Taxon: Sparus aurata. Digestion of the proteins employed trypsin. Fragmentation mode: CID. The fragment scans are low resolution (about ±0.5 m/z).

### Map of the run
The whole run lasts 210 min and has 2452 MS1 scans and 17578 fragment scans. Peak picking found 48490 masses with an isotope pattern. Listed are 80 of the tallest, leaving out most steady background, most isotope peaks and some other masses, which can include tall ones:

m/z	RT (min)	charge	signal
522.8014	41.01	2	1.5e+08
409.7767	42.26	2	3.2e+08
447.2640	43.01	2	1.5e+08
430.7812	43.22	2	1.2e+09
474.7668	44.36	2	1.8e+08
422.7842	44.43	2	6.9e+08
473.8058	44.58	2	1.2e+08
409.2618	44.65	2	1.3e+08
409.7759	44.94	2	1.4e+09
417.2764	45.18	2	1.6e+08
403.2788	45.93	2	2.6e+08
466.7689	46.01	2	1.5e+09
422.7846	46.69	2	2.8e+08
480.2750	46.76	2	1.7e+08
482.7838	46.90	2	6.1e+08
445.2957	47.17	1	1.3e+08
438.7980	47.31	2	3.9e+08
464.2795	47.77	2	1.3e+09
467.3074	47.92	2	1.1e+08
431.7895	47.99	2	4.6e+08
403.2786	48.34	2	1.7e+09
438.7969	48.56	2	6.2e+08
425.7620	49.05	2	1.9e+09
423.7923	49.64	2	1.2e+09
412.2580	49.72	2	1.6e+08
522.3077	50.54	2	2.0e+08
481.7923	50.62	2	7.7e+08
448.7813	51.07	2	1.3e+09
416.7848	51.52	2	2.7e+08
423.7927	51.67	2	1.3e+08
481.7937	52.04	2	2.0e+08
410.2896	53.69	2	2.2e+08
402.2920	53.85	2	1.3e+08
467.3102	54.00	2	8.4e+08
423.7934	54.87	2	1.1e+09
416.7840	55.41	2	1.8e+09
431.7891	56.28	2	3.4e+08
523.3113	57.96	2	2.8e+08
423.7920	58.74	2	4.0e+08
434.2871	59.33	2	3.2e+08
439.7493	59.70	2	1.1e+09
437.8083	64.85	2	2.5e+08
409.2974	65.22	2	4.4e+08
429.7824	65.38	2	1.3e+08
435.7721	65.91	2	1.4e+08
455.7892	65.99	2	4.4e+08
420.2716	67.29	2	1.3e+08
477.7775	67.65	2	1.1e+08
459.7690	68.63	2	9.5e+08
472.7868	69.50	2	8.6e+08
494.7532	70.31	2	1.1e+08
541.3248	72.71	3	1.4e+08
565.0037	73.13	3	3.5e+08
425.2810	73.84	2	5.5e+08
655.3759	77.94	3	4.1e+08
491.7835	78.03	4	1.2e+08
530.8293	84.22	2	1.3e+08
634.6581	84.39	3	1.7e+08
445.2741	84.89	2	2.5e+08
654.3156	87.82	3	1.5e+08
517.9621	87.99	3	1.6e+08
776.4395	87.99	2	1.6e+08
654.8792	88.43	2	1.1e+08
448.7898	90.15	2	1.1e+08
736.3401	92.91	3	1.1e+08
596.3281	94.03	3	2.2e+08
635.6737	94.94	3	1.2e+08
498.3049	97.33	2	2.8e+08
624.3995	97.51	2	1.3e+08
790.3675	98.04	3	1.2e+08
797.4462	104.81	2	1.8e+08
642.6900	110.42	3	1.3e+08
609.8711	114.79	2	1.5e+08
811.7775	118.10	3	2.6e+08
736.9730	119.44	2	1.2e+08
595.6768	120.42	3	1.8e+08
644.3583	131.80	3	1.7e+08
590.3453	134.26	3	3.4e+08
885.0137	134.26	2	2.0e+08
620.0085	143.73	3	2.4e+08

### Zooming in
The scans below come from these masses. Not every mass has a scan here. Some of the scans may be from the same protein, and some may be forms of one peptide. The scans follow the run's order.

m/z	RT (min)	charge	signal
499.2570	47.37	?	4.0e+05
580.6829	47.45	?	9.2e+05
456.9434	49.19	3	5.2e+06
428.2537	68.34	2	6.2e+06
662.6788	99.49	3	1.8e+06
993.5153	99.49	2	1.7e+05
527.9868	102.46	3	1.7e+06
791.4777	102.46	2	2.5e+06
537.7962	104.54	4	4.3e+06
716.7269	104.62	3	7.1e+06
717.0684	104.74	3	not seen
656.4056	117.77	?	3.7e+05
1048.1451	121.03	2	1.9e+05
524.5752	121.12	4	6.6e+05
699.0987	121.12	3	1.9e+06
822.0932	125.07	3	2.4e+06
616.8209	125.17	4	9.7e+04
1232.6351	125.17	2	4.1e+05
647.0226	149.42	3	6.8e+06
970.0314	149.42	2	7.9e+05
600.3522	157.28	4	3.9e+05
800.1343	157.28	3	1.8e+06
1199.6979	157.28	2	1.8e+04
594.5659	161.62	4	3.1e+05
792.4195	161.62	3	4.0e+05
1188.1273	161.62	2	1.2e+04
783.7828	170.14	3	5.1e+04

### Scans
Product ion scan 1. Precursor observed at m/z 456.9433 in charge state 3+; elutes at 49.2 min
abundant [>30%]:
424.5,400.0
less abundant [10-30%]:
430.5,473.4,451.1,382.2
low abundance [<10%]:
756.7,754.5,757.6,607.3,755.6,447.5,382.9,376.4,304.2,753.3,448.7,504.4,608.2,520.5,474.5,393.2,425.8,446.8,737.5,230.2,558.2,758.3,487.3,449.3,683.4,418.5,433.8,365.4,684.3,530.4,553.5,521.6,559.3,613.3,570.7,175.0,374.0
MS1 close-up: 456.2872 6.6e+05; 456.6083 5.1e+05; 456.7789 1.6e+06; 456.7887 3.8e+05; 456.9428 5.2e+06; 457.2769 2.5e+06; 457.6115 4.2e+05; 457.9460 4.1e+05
Assignment: no reliable match

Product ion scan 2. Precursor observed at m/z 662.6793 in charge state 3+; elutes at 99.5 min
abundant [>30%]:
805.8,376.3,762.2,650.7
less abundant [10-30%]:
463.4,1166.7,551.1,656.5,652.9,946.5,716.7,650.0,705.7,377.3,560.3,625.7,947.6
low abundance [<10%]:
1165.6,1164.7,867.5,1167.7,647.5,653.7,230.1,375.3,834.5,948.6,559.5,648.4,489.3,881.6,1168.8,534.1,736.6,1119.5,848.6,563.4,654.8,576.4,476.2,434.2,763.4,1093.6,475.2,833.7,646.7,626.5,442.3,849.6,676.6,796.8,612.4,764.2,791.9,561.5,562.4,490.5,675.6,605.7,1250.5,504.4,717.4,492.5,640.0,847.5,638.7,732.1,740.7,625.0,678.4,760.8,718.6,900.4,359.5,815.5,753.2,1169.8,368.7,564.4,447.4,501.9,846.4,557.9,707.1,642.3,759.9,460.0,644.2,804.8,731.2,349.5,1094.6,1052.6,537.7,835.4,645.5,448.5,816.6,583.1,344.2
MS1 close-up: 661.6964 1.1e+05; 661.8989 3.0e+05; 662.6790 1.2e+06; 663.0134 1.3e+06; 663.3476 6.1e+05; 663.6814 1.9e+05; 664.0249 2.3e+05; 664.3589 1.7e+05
Assignment: (+229.16)-ETVSAESSVMC(+57.02)LSK(+229.16)
Match probability: 99%
Source protein: Elongation factor 2 (A0A1S6JYU2)
Peak assignments:
mz,ion
376.3,y1
377.3,y1 isotope
442.3,b2-H2O
463.4,y2
560.3,b9++
576.4,y3
625.7,b10++
705.7,b11++ or y11-H2O++
717.4,b5
736.6,y4
762.2,b12++
805.8,b13++
867.5,y5
1119.5,b9
1250.5,b10

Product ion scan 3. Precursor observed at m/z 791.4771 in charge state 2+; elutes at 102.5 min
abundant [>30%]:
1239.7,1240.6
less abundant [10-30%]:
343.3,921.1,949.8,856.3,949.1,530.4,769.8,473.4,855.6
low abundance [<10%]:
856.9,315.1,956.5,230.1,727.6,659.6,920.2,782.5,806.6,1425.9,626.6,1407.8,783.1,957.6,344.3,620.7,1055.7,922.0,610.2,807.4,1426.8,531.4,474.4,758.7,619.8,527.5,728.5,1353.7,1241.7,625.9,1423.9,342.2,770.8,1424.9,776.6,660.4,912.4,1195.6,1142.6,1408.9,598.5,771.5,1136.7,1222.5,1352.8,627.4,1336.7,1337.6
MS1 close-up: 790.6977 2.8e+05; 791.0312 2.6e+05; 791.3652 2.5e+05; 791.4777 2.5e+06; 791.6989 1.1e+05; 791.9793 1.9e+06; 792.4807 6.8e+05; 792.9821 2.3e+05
Assignment: (+229.16)-LPSVTPAQITVAR
Match probability: 99%
Source protein: Radial spoke head 6 homolog A (RSPH4A, A0A671UWY2)
Peak assignments:
mz,ion
315.1,a1
343.3,b1
620.7,y12++
626.6,b4
627.4,b4 isotope
727.6,b5
728.5,b5 isotope
758.7,y7
782.5,precursor-H2O++
806.6,b6-H2O
855.6,y8
956.5,y9
957.6,y9 isotope
1055.7,y10
1239.7,y12
1240.6,y12 isotope
1407.8,b12
1408.9,b12 isotope

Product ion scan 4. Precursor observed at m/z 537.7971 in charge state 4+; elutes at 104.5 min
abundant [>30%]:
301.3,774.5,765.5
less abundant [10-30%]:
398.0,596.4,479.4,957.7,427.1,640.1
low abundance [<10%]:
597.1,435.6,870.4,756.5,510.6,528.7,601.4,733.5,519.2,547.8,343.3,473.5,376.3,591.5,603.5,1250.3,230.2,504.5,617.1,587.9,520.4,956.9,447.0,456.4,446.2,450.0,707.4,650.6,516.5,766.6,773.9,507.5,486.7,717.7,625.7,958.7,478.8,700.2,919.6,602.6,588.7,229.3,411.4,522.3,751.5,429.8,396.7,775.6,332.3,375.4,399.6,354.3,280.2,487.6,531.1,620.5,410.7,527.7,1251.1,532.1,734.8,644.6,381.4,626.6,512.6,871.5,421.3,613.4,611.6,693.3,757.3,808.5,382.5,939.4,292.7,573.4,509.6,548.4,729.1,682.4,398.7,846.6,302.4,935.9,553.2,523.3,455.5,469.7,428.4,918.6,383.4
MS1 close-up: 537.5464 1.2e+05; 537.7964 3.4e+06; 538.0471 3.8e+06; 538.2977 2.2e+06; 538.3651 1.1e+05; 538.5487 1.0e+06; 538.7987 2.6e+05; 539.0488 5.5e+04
Assignment: (+229.16)-YAGEGYSPPVPSLPQK(+229.16)
Match probability: 99%
Source protein: Radial spoke head 6 homolog A (RSPH4A, A0A671UWY2)
Peak assignments:
mz,ion
301.3,y3++
376.3,y1
435.6,b6++
446.2,b2-H2O
479.4,b7++
547.8,y8++
596.4,y9++
601.4,y3
602.6,y3 isotope
640.1,y10++
707.4,b5
765.5,b13-H2O++
774.5,b13++
870.4,b6
871.5,b6 isotope

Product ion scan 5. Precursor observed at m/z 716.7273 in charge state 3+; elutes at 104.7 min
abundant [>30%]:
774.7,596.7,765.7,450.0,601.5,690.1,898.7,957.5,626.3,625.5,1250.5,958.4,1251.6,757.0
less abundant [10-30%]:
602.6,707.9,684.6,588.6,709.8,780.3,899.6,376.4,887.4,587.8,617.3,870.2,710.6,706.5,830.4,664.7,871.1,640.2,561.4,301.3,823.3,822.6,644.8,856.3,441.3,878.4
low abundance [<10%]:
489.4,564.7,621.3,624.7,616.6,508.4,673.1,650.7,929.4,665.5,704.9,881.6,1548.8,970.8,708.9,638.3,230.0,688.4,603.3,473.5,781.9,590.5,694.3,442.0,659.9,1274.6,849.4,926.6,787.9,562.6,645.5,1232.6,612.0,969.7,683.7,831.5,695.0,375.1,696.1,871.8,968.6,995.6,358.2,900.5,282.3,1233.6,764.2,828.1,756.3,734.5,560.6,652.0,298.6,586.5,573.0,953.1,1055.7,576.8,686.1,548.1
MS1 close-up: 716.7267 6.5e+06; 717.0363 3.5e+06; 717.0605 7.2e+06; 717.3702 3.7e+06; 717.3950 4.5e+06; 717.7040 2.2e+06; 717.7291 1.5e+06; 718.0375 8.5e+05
Same neutral mass as scan 4, in a different charge state and at about the same time. Shared peaks include that scan's b13++, y1, y3, y3++, y8++, y9++ and y10++.
Assignment: (+229.16)-YAGEGYSPPVPSLPQK(+229.16)
Match probability: 99%
Source protein: Radial spoke head 6 homolog A (RSPH4A, A0A671UWY2)
Peak assignments:
mz,ion
301.3,y3++
376.4,y1
450.0,y6++
548.1,y8++
596.7,y9++
601.5,y3
602.6,y3 isotope
626.3,b10++
640.2,y10++
765.7,b13-H2O++
774.7,b13++
823.3,b14++
878.4,y15++ or b15-H2O++
881.6,y6-NH3
887.4,b15++
898.7,y6
899.6,y6 isotope
957.5,b7

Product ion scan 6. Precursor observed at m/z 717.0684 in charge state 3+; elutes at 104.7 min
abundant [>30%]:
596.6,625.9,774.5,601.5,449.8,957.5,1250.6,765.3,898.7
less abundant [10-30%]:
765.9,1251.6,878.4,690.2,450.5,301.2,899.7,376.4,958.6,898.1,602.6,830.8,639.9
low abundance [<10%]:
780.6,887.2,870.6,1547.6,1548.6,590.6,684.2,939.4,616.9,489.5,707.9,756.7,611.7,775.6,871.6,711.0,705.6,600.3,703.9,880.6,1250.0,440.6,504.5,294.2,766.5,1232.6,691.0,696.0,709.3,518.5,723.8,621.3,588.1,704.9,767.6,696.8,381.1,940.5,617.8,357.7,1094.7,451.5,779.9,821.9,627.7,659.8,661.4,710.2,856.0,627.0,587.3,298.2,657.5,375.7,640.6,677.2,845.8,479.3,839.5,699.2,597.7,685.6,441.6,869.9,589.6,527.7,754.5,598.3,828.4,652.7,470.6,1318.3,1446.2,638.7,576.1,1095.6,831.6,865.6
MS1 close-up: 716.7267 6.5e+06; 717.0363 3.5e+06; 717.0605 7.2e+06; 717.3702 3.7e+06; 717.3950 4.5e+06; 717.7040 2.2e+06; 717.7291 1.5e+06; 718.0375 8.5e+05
Assignment: (+229.16)-YAGEGYSPPVPSLPQK(+229.16) via the M+1 peak
Match probability: 90%
Source protein: Radial spoke head 6 homolog A (RSPH4A, A0A671UWY2)
Peak assignments:
mz,ion
301.2,y3++
376.4,y1
449.8,y6++
504.5,y2
596.6,y9++
601.5,y3
602.6,y3 isotope
616.9,b10-H2O++
625.9,b10++
639.9,y10++
711.0,precursor-H2O+++
765.3,b13-H2O++
774.5,b13++
870.6,b6
871.6,b6 isotope
878.4,y15++ or b15-H2O++
880.6,y6-H2O
887.2,b15++
898.7,y6
899.7,y6 isotope
957.5,b7
958.6,b7 isotope
1094.7,y8
1095.6,y8 isotope
1232.6,b10-H2O
1250.6,b10
1251.6,b10 isotope

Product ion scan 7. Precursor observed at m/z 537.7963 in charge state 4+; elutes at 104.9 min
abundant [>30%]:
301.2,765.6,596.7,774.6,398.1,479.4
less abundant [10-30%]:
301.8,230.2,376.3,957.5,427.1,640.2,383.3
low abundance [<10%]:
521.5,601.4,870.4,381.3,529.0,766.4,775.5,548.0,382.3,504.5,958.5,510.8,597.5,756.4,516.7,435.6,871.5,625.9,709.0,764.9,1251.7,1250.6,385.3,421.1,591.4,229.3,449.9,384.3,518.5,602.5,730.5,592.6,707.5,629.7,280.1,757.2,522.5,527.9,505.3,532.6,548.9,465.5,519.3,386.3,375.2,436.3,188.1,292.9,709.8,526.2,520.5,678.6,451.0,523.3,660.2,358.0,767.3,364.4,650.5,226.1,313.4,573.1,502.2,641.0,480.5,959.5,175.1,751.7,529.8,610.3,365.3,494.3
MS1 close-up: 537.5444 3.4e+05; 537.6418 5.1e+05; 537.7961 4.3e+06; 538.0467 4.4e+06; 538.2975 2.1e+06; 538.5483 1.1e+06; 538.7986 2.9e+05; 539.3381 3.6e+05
The same precursor as scan 4 and at about the same time. Shared peaks include that scan's b7++, b13++, y1, y3, y3++, y8++, y9++ and y10++.
Assignment: (+229.16)-YAGEGYSPPVPSLPQK(+229.16)
Match probability: 99%
Source protein: Radial spoke head 6 homolog A (RSPH4A, A0A671UWY2)
Peak assignments:
mz,ion
301.2,y3++
376.3,y1
449.9,y6++
479.4,b7++
504.5,y2
521.5,b3
522.5,b3 isotope
548.0,y8++
596.7,y9++
601.4,y3
602.5,y3 isotope
625.9,b10++
640.2,y10++
707.5,b5
709.0,b12-H2O++
765.6,b13-H2O++
774.6,b13++
870.4,b6
871.5,b6 isotope
957.5,b7
958.5,b7 isotope
1250.6,b10

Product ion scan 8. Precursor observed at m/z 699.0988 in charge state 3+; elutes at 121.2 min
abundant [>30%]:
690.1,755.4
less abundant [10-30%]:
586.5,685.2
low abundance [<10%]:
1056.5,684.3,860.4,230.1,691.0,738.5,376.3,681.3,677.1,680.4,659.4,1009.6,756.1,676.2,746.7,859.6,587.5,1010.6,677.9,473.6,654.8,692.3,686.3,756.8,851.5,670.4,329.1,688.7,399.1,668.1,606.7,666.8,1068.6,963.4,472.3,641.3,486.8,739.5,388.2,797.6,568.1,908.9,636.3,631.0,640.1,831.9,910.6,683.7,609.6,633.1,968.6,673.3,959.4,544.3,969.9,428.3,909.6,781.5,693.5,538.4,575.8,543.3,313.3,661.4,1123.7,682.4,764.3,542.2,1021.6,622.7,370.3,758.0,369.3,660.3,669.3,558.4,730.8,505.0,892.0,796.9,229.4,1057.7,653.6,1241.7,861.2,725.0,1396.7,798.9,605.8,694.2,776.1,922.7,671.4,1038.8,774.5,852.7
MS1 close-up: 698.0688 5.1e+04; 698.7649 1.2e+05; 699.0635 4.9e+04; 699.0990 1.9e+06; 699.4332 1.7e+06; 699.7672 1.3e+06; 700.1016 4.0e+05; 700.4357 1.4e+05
Assignment: (+229.16)-GVQGIIIVNSEGIPIK(+229.16)
Match probability: 90%
Source protein: Dynein light chain roadblock (DYNLRB1, A0A671W266)
Peak assignments:
mz,ion
376.3,y1
586.5,y3
587.5,y3 isotope
670.4,b11++
681.3,y4-H2O
682.4,y4-H2O isotope
684.3,b5
690.1,b12-H2O++
738.5,y5-H2O
739.5,y5-H2O isotope
755.4,b13++
851.5,b15-H2O++
860.4,b15++
1009.6,b8
1068.6,y8-H2O

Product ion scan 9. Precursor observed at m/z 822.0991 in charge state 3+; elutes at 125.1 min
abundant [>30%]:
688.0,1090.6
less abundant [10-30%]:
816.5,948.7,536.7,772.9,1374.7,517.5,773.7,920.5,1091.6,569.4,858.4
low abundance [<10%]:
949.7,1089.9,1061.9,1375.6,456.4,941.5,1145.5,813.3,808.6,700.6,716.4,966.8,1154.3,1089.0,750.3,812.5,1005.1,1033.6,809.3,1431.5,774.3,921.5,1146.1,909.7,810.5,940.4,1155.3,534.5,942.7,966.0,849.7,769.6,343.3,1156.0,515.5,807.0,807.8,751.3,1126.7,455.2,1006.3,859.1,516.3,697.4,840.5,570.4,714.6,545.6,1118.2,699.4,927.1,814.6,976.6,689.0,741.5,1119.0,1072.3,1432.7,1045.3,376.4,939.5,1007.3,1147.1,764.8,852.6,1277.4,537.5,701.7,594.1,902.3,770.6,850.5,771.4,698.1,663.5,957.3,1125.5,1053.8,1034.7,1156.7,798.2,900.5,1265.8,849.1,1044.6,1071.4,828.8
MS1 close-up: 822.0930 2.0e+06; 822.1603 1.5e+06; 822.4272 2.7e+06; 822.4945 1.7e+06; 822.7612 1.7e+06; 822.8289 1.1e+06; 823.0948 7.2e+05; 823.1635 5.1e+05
Assignment: (+229.16)-LDSPVVSYPPFPGNEANYLR
Match probability: 70%
Source protein: Radial spoke head 6 homolog A (RSPH4A, A0A671UWY2), if the peptide is right
Peak assignments:
mz,ion
343.3,b1
517.5,y9++ or a3
688.0,y12++
716.4,b11++
741.5,b5
816.5,precursor-H2O+++
840.5,b6
1033.6,y9
1034.7,y9 isotope
1061.9,y19++
1090.6,b8
1091.6,b8 isotope
1374.7,y12
1375.6,y12 isotope

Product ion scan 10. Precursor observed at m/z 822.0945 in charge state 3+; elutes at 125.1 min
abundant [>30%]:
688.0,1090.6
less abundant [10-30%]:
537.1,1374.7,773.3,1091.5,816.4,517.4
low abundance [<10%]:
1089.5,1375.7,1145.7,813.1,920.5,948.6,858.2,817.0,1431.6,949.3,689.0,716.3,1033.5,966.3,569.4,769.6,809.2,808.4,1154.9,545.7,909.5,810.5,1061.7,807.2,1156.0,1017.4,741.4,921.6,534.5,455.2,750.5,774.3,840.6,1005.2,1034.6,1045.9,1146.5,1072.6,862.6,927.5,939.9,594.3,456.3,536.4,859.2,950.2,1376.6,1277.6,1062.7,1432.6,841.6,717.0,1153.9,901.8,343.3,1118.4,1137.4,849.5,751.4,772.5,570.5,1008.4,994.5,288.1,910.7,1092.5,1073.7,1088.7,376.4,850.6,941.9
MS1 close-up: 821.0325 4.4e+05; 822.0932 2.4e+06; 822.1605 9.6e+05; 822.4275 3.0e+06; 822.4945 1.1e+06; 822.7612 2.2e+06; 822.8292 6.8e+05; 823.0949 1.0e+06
Assignment: (+229.16)-LDSPVVSYPPFPGNEANYLR
Match probability: 90%
Source protein: Radial spoke head 6 homolog A (RSPH4A, A0A671UWY2)
Peak assignments:
mz,ion
517.4,y9++ or a3
688.0,y12++
741.4,b5
769.6,y13++
813.1,y14++
816.4,precursor-H2O+++
840.6,b6
841.6,b6 isotope
909.5,b7-H2O
910.7,b7-H2O isotope
927.5,b7
1033.5,y9
1034.6,y9 isotope
1061.7,y19++
1072.6,b8-H2O
1073.7,b8-H2O isotope
1089.5,b18++
1090.6,b8
1091.5,b8 isotope
1145.7,b19++
1277.6,y11
1374.7,y12
1375.7,y12 isotope
1431.6,b11
1432.6,b11 isotope

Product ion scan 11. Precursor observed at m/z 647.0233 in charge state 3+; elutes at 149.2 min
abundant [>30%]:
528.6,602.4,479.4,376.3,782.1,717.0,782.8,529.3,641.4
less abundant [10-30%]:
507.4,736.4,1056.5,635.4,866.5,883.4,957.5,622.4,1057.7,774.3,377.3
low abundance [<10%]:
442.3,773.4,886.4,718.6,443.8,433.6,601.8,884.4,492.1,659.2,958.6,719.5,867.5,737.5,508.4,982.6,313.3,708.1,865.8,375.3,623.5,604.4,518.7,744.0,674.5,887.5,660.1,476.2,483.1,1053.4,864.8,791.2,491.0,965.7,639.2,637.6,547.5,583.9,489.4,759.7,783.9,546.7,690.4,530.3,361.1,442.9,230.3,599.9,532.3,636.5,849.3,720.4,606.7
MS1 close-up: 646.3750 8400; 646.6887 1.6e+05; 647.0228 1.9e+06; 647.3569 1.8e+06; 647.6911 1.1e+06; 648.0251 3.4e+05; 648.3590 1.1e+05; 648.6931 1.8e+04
Assignment: (+229.16)-VTDEVIAVFNDMK(+229.16)
Match probability: 99%
Source protein: Cofilin 1 (CFL1, A0A671TTS1)
Peak assignments:
mz,ion
376.3,y1
377.3,y1 isotope
442.3,y5++
443.8,b6++
479.4,b7++
492.1,y6++
507.4,y2
508.4,y2 isotope
528.6,b8++
602.4,b9++
604.4,y3-H2O
622.4,y3
623.5,y3 isotope
641.4,precursor-H2O+++
674.5,b4
708.1,b11-H2O++
717.0,b11++
736.4,y4
737.5,y4 isotope
773.4,b5
782.1,b12++
866.5,y5-NH3
867.5,y5-NH3 isotope
883.4,y5
884.4,y5 isotope
886.4,b6
887.5,b6 isotope
957.5,b7
958.6,b7 isotope
982.6,y6
1056.5,b8
1057.7,b8 isotope

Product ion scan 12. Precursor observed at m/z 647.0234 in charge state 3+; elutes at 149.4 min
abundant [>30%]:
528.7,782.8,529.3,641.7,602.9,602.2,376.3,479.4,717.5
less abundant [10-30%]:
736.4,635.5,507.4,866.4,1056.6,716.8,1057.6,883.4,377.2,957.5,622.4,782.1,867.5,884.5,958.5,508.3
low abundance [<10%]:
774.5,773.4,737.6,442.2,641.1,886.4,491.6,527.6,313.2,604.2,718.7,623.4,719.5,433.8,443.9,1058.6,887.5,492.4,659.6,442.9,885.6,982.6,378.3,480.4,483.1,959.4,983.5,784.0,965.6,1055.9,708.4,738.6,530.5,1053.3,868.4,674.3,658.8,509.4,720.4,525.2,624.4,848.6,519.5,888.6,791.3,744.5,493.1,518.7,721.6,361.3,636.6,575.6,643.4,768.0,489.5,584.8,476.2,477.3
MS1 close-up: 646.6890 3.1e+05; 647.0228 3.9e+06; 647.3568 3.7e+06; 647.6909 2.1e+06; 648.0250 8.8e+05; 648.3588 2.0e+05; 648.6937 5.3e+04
The same precursor as scan 11 and at about the same time. The peaks in common include that scan's b9++, b11++, y1, y2, y3, y4, y5 and y6.
Assignment: (+229.16)-VTDEVIAVFNDMK(+229.16)
Match probability: 99%
Source protein: Cofilin 1 (CFL1, A0A671TTS1)
Peak assignments:
mz,ion
376.3,y1
377.2,y1 isotope
443.9,b6++
479.4,b7++
507.4,y2
528.7,b8++
602.2,b9++
622.4,y3
623.4,y3 isotope
659.6,b10++
716.8,b11++
736.4,y4
737.6,y4 isotope
773.4,b5
782.8,b12++
866.4,y5-NH3
867.5,y5-NH3 isotope
883.4,y5
884.5,y5 isotope
886.4,b6
887.5,b6 isotope
957.5,b7
958.5,b7 isotope
982.6,y6
983.5,y6 isotope
1056.6,b8

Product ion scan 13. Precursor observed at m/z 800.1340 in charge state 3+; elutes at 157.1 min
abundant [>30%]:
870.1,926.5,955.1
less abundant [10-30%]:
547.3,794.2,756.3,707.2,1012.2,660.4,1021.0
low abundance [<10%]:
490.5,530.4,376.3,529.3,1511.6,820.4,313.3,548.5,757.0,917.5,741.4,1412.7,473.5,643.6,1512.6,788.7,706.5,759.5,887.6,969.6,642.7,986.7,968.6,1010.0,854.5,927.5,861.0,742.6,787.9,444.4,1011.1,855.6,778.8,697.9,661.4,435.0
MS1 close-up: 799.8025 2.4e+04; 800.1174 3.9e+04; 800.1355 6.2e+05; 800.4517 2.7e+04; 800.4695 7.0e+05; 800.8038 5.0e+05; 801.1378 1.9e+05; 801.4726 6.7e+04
Assignment: (+229.16)-AVDLLLDSDQIVQVLGNK(+229.16)
Match probability: 99%
Source protein: Peroxiredoxin-5 (PRDX5, G0T336)
Peak assignments:
mz,ion
376.3,y1
529.3,y3-H2O
530.4,y3-NH3
547.3,y3
548.5,y3 isotope
660.4,y4
661.4,y4 isotope
706.5,y11-H2O++
707.2,b11++
756.3,b12++
759.5,y5
794.2,precursor-H2O+++
854.5,b6
855.6,b6 isotope
870.1,b14++
887.6,y6
917.5,b15-H2O++
926.5,b15++
955.1,b16++
986.7,y7
1012.2,b17++
1412.7,b11

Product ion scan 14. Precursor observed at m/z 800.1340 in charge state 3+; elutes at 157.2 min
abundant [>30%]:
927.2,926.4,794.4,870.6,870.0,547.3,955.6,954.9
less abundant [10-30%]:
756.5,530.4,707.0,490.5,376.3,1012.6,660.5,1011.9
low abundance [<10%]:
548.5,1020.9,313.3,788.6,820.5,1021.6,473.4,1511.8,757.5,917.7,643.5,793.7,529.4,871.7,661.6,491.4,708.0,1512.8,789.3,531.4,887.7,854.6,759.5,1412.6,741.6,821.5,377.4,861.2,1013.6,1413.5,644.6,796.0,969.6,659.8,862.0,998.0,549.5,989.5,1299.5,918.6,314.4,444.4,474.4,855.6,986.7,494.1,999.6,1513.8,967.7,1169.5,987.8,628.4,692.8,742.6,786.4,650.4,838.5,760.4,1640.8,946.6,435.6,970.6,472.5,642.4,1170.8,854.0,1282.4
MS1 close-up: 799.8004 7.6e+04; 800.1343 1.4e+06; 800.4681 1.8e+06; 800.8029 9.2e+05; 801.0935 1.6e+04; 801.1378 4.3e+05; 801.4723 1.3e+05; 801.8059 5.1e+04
The same precursor as scan 13 and at about the same time. Recurring here: scan 13's b15++, b16++, b17++, y1, y3, y4, y5 and y6.
Assignment: (+229.16)-AVDLLLDSDQIVQVLGNK(+229.16)
Match probability: 99%
Source protein: Peroxiredoxin-5 (PRDX5, G0T336)
Peak assignments:
mz,ion
376.3,y1
377.4,y1 isotope
473.4,y2-NH3
474.4,y2-NH3 isotope
490.5,y2
491.4,y2 isotope
529.4,y3-H2O
530.4,y3-NH3
531.4,y3-NH3 isotope
547.3,y3
548.5,y3 isotope
643.5,y4-NH3
644.6,y4-NH3 isotope
660.5,y4
661.6,y4 isotope
756.5,b12++
759.5,y5
760.4,y5 isotope
794.4,precursor-H2O+++
854.6,b6
855.6,b6 isotope
861.2,b14-H2O++
870.0,b14++
887.7,y6
917.7,b15-H2O++
926.4,b15++
954.9,b16++
1011.9,b17++
1412.6,b11
1413.5,b11 isotope
1511.8,b12
1512.8,b12 isotope

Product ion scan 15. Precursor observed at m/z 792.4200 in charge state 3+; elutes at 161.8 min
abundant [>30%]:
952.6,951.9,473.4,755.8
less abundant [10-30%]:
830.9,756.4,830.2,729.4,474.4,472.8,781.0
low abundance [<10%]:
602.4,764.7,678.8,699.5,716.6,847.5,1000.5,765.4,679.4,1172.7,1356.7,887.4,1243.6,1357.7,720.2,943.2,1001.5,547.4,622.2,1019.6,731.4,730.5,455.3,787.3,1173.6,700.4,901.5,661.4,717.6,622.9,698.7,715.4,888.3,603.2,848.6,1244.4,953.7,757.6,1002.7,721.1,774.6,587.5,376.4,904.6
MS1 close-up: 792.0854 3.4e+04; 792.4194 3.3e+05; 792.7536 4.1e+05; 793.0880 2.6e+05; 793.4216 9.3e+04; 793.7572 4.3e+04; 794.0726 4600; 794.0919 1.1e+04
Assignment: (+229.16)-GGDLEDAITAAITAMNEPK(+229.16)
Match probability: 99%
Source protein: Heterochromatin protein 1-binding protein 3 (HP1BP3, A0A671YHR3)
Peak assignments:
mz,ion
455.3,y2-H2O
473.4,y2
474.4,y2 isotope
602.4,y3
622.2,b11++
678.8,b12++
699.5,y4-NH3
700.4,y4-NH3 isotope
716.6,y4
717.6,y4 isotope
729.4,b13++
755.8,b14-H2O++
830.9,b15++
847.5,y5
848.6,y5 isotope
951.9,b17++
1019.6,y7
1172.7,b10
1173.6,b10 isotope
1243.6,b11
1244.4,b11 isotope
1356.7,b12
1357.7,b12 isotope

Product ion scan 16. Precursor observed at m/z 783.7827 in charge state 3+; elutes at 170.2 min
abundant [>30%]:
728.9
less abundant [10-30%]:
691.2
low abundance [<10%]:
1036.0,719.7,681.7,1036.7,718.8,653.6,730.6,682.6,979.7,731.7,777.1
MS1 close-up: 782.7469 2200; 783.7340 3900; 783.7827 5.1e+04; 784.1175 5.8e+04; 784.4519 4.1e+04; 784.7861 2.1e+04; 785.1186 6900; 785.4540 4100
Assignment: (+229.16)-DLPQITAAVLLAEQQHLLF
Match probability: 60%
Source protein: Radial spoke head 6 homolog A (RSPH4A, A0A671UWY2), if the peptide is right
Peak assignments:
mz,ion
691.2,y12++
1036.0,b17++

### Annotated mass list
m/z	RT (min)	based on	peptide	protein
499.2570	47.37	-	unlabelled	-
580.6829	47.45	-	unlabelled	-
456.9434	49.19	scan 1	unlabelled	-
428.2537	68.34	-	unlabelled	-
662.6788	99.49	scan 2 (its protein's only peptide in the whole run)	(+229.16)-ETVSAESSVMC(+57.02)LSK(+229.16)	Elongation factor 2 (A0A1S6JYU2) (rests on one peptide)
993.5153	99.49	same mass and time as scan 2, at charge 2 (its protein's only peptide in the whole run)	(+229.16)-ETVSAESSVMC(+57.02)LSK(+229.16)	Elongation factor 2 (A0A1S6JYU2) (rests on one peptide)
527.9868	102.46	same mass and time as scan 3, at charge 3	(+229.16)-LPSVTPAQITVAR	RSPH4A
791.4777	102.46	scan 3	(+229.16)-LPSVTPAQITVAR	RSPH4A
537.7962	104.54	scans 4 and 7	(+229.16)-YAGEGYSPPVPSLPQK(+229.16)	RSPH4A
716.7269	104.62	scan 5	(+229.16)-YAGEGYSPPVPSLPQK(+229.16)	RSPH4A
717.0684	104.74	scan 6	(+229.16)-YAGEGYSPPVPSLPQK(+229.16) via the M+1 peak	RSPH4A
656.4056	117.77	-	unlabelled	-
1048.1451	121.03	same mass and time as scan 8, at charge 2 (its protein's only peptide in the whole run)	(+229.16)-GVQGIIIVNSEGIPIK(+229.16)	DYNLRB1 (rests on one peptide)
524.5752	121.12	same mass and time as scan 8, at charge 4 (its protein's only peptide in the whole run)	(+229.16)-GVQGIIIVNSEGIPIK(+229.16)	DYNLRB1 (rests on one peptide)
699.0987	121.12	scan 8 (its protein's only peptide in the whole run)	(+229.16)-GVQGIIIVNSEGIPIK(+229.16)	DYNLRB1 (rests on one peptide)
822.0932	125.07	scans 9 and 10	(+229.16)-LDSPVVSYPPFPGNEANYLR	RSPH4A
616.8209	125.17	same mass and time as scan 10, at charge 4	(+229.16)-LDSPVVSYPPFPGNEANYLR	RSPH4A
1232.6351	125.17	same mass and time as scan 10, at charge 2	(+229.16)-LDSPVVSYPPFPGNEANYLR	RSPH4A
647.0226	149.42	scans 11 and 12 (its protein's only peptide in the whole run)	(+229.16)-VTDEVIAVFNDMK(+229.16)	CFL1 (rests on one peptide)
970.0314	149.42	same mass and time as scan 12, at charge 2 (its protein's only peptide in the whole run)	(+229.16)-VTDEVIAVFNDMK(+229.16)	CFL1 (rests on one peptide)
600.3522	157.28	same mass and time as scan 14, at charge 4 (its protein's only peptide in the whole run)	(+229.16)-AVDLLLDSDQIVQVLGNK(+229.16)	PRDX5 (rests on one peptide)
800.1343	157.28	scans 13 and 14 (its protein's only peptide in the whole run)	(+229.16)-AVDLLLDSDQIVQVLGNK(+229.16)	PRDX5 (rests on one peptide)
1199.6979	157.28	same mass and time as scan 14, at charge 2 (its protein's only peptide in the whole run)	(+229.16)-AVDLLLDSDQIVQVLGNK(+229.16)	PRDX5 (rests on one peptide)
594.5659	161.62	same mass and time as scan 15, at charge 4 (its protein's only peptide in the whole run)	(+229.16)-GGDLEDAITAAITAMNEPK(+229.16)	HP1BP3 (rests on one peptide)
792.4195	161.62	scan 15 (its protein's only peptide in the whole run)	(+229.16)-GGDLEDAITAAITAMNEPK(+229.16)	HP1BP3 (rests on one peptide)
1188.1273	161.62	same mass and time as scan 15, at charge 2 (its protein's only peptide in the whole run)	(+229.16)-GGDLEDAITAAITAMNEPK(+229.16)	HP1BP3 (rests on one peptide)
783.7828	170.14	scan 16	(+229.16)-DLPQITAAVLLAEQQHLLF (uncertain)	RSPH4A, if the peptide is right

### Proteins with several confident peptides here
- Scans 3, 4, 5, 6, 7 and 10: 3 peptides of Radial spoke head 6 homolog A (RSPH4A, A0A671UWY2). These scans cover residues 246-258, 268-287 and 455-470 of its 518 residues. Scans 9 and 16 may belong here too.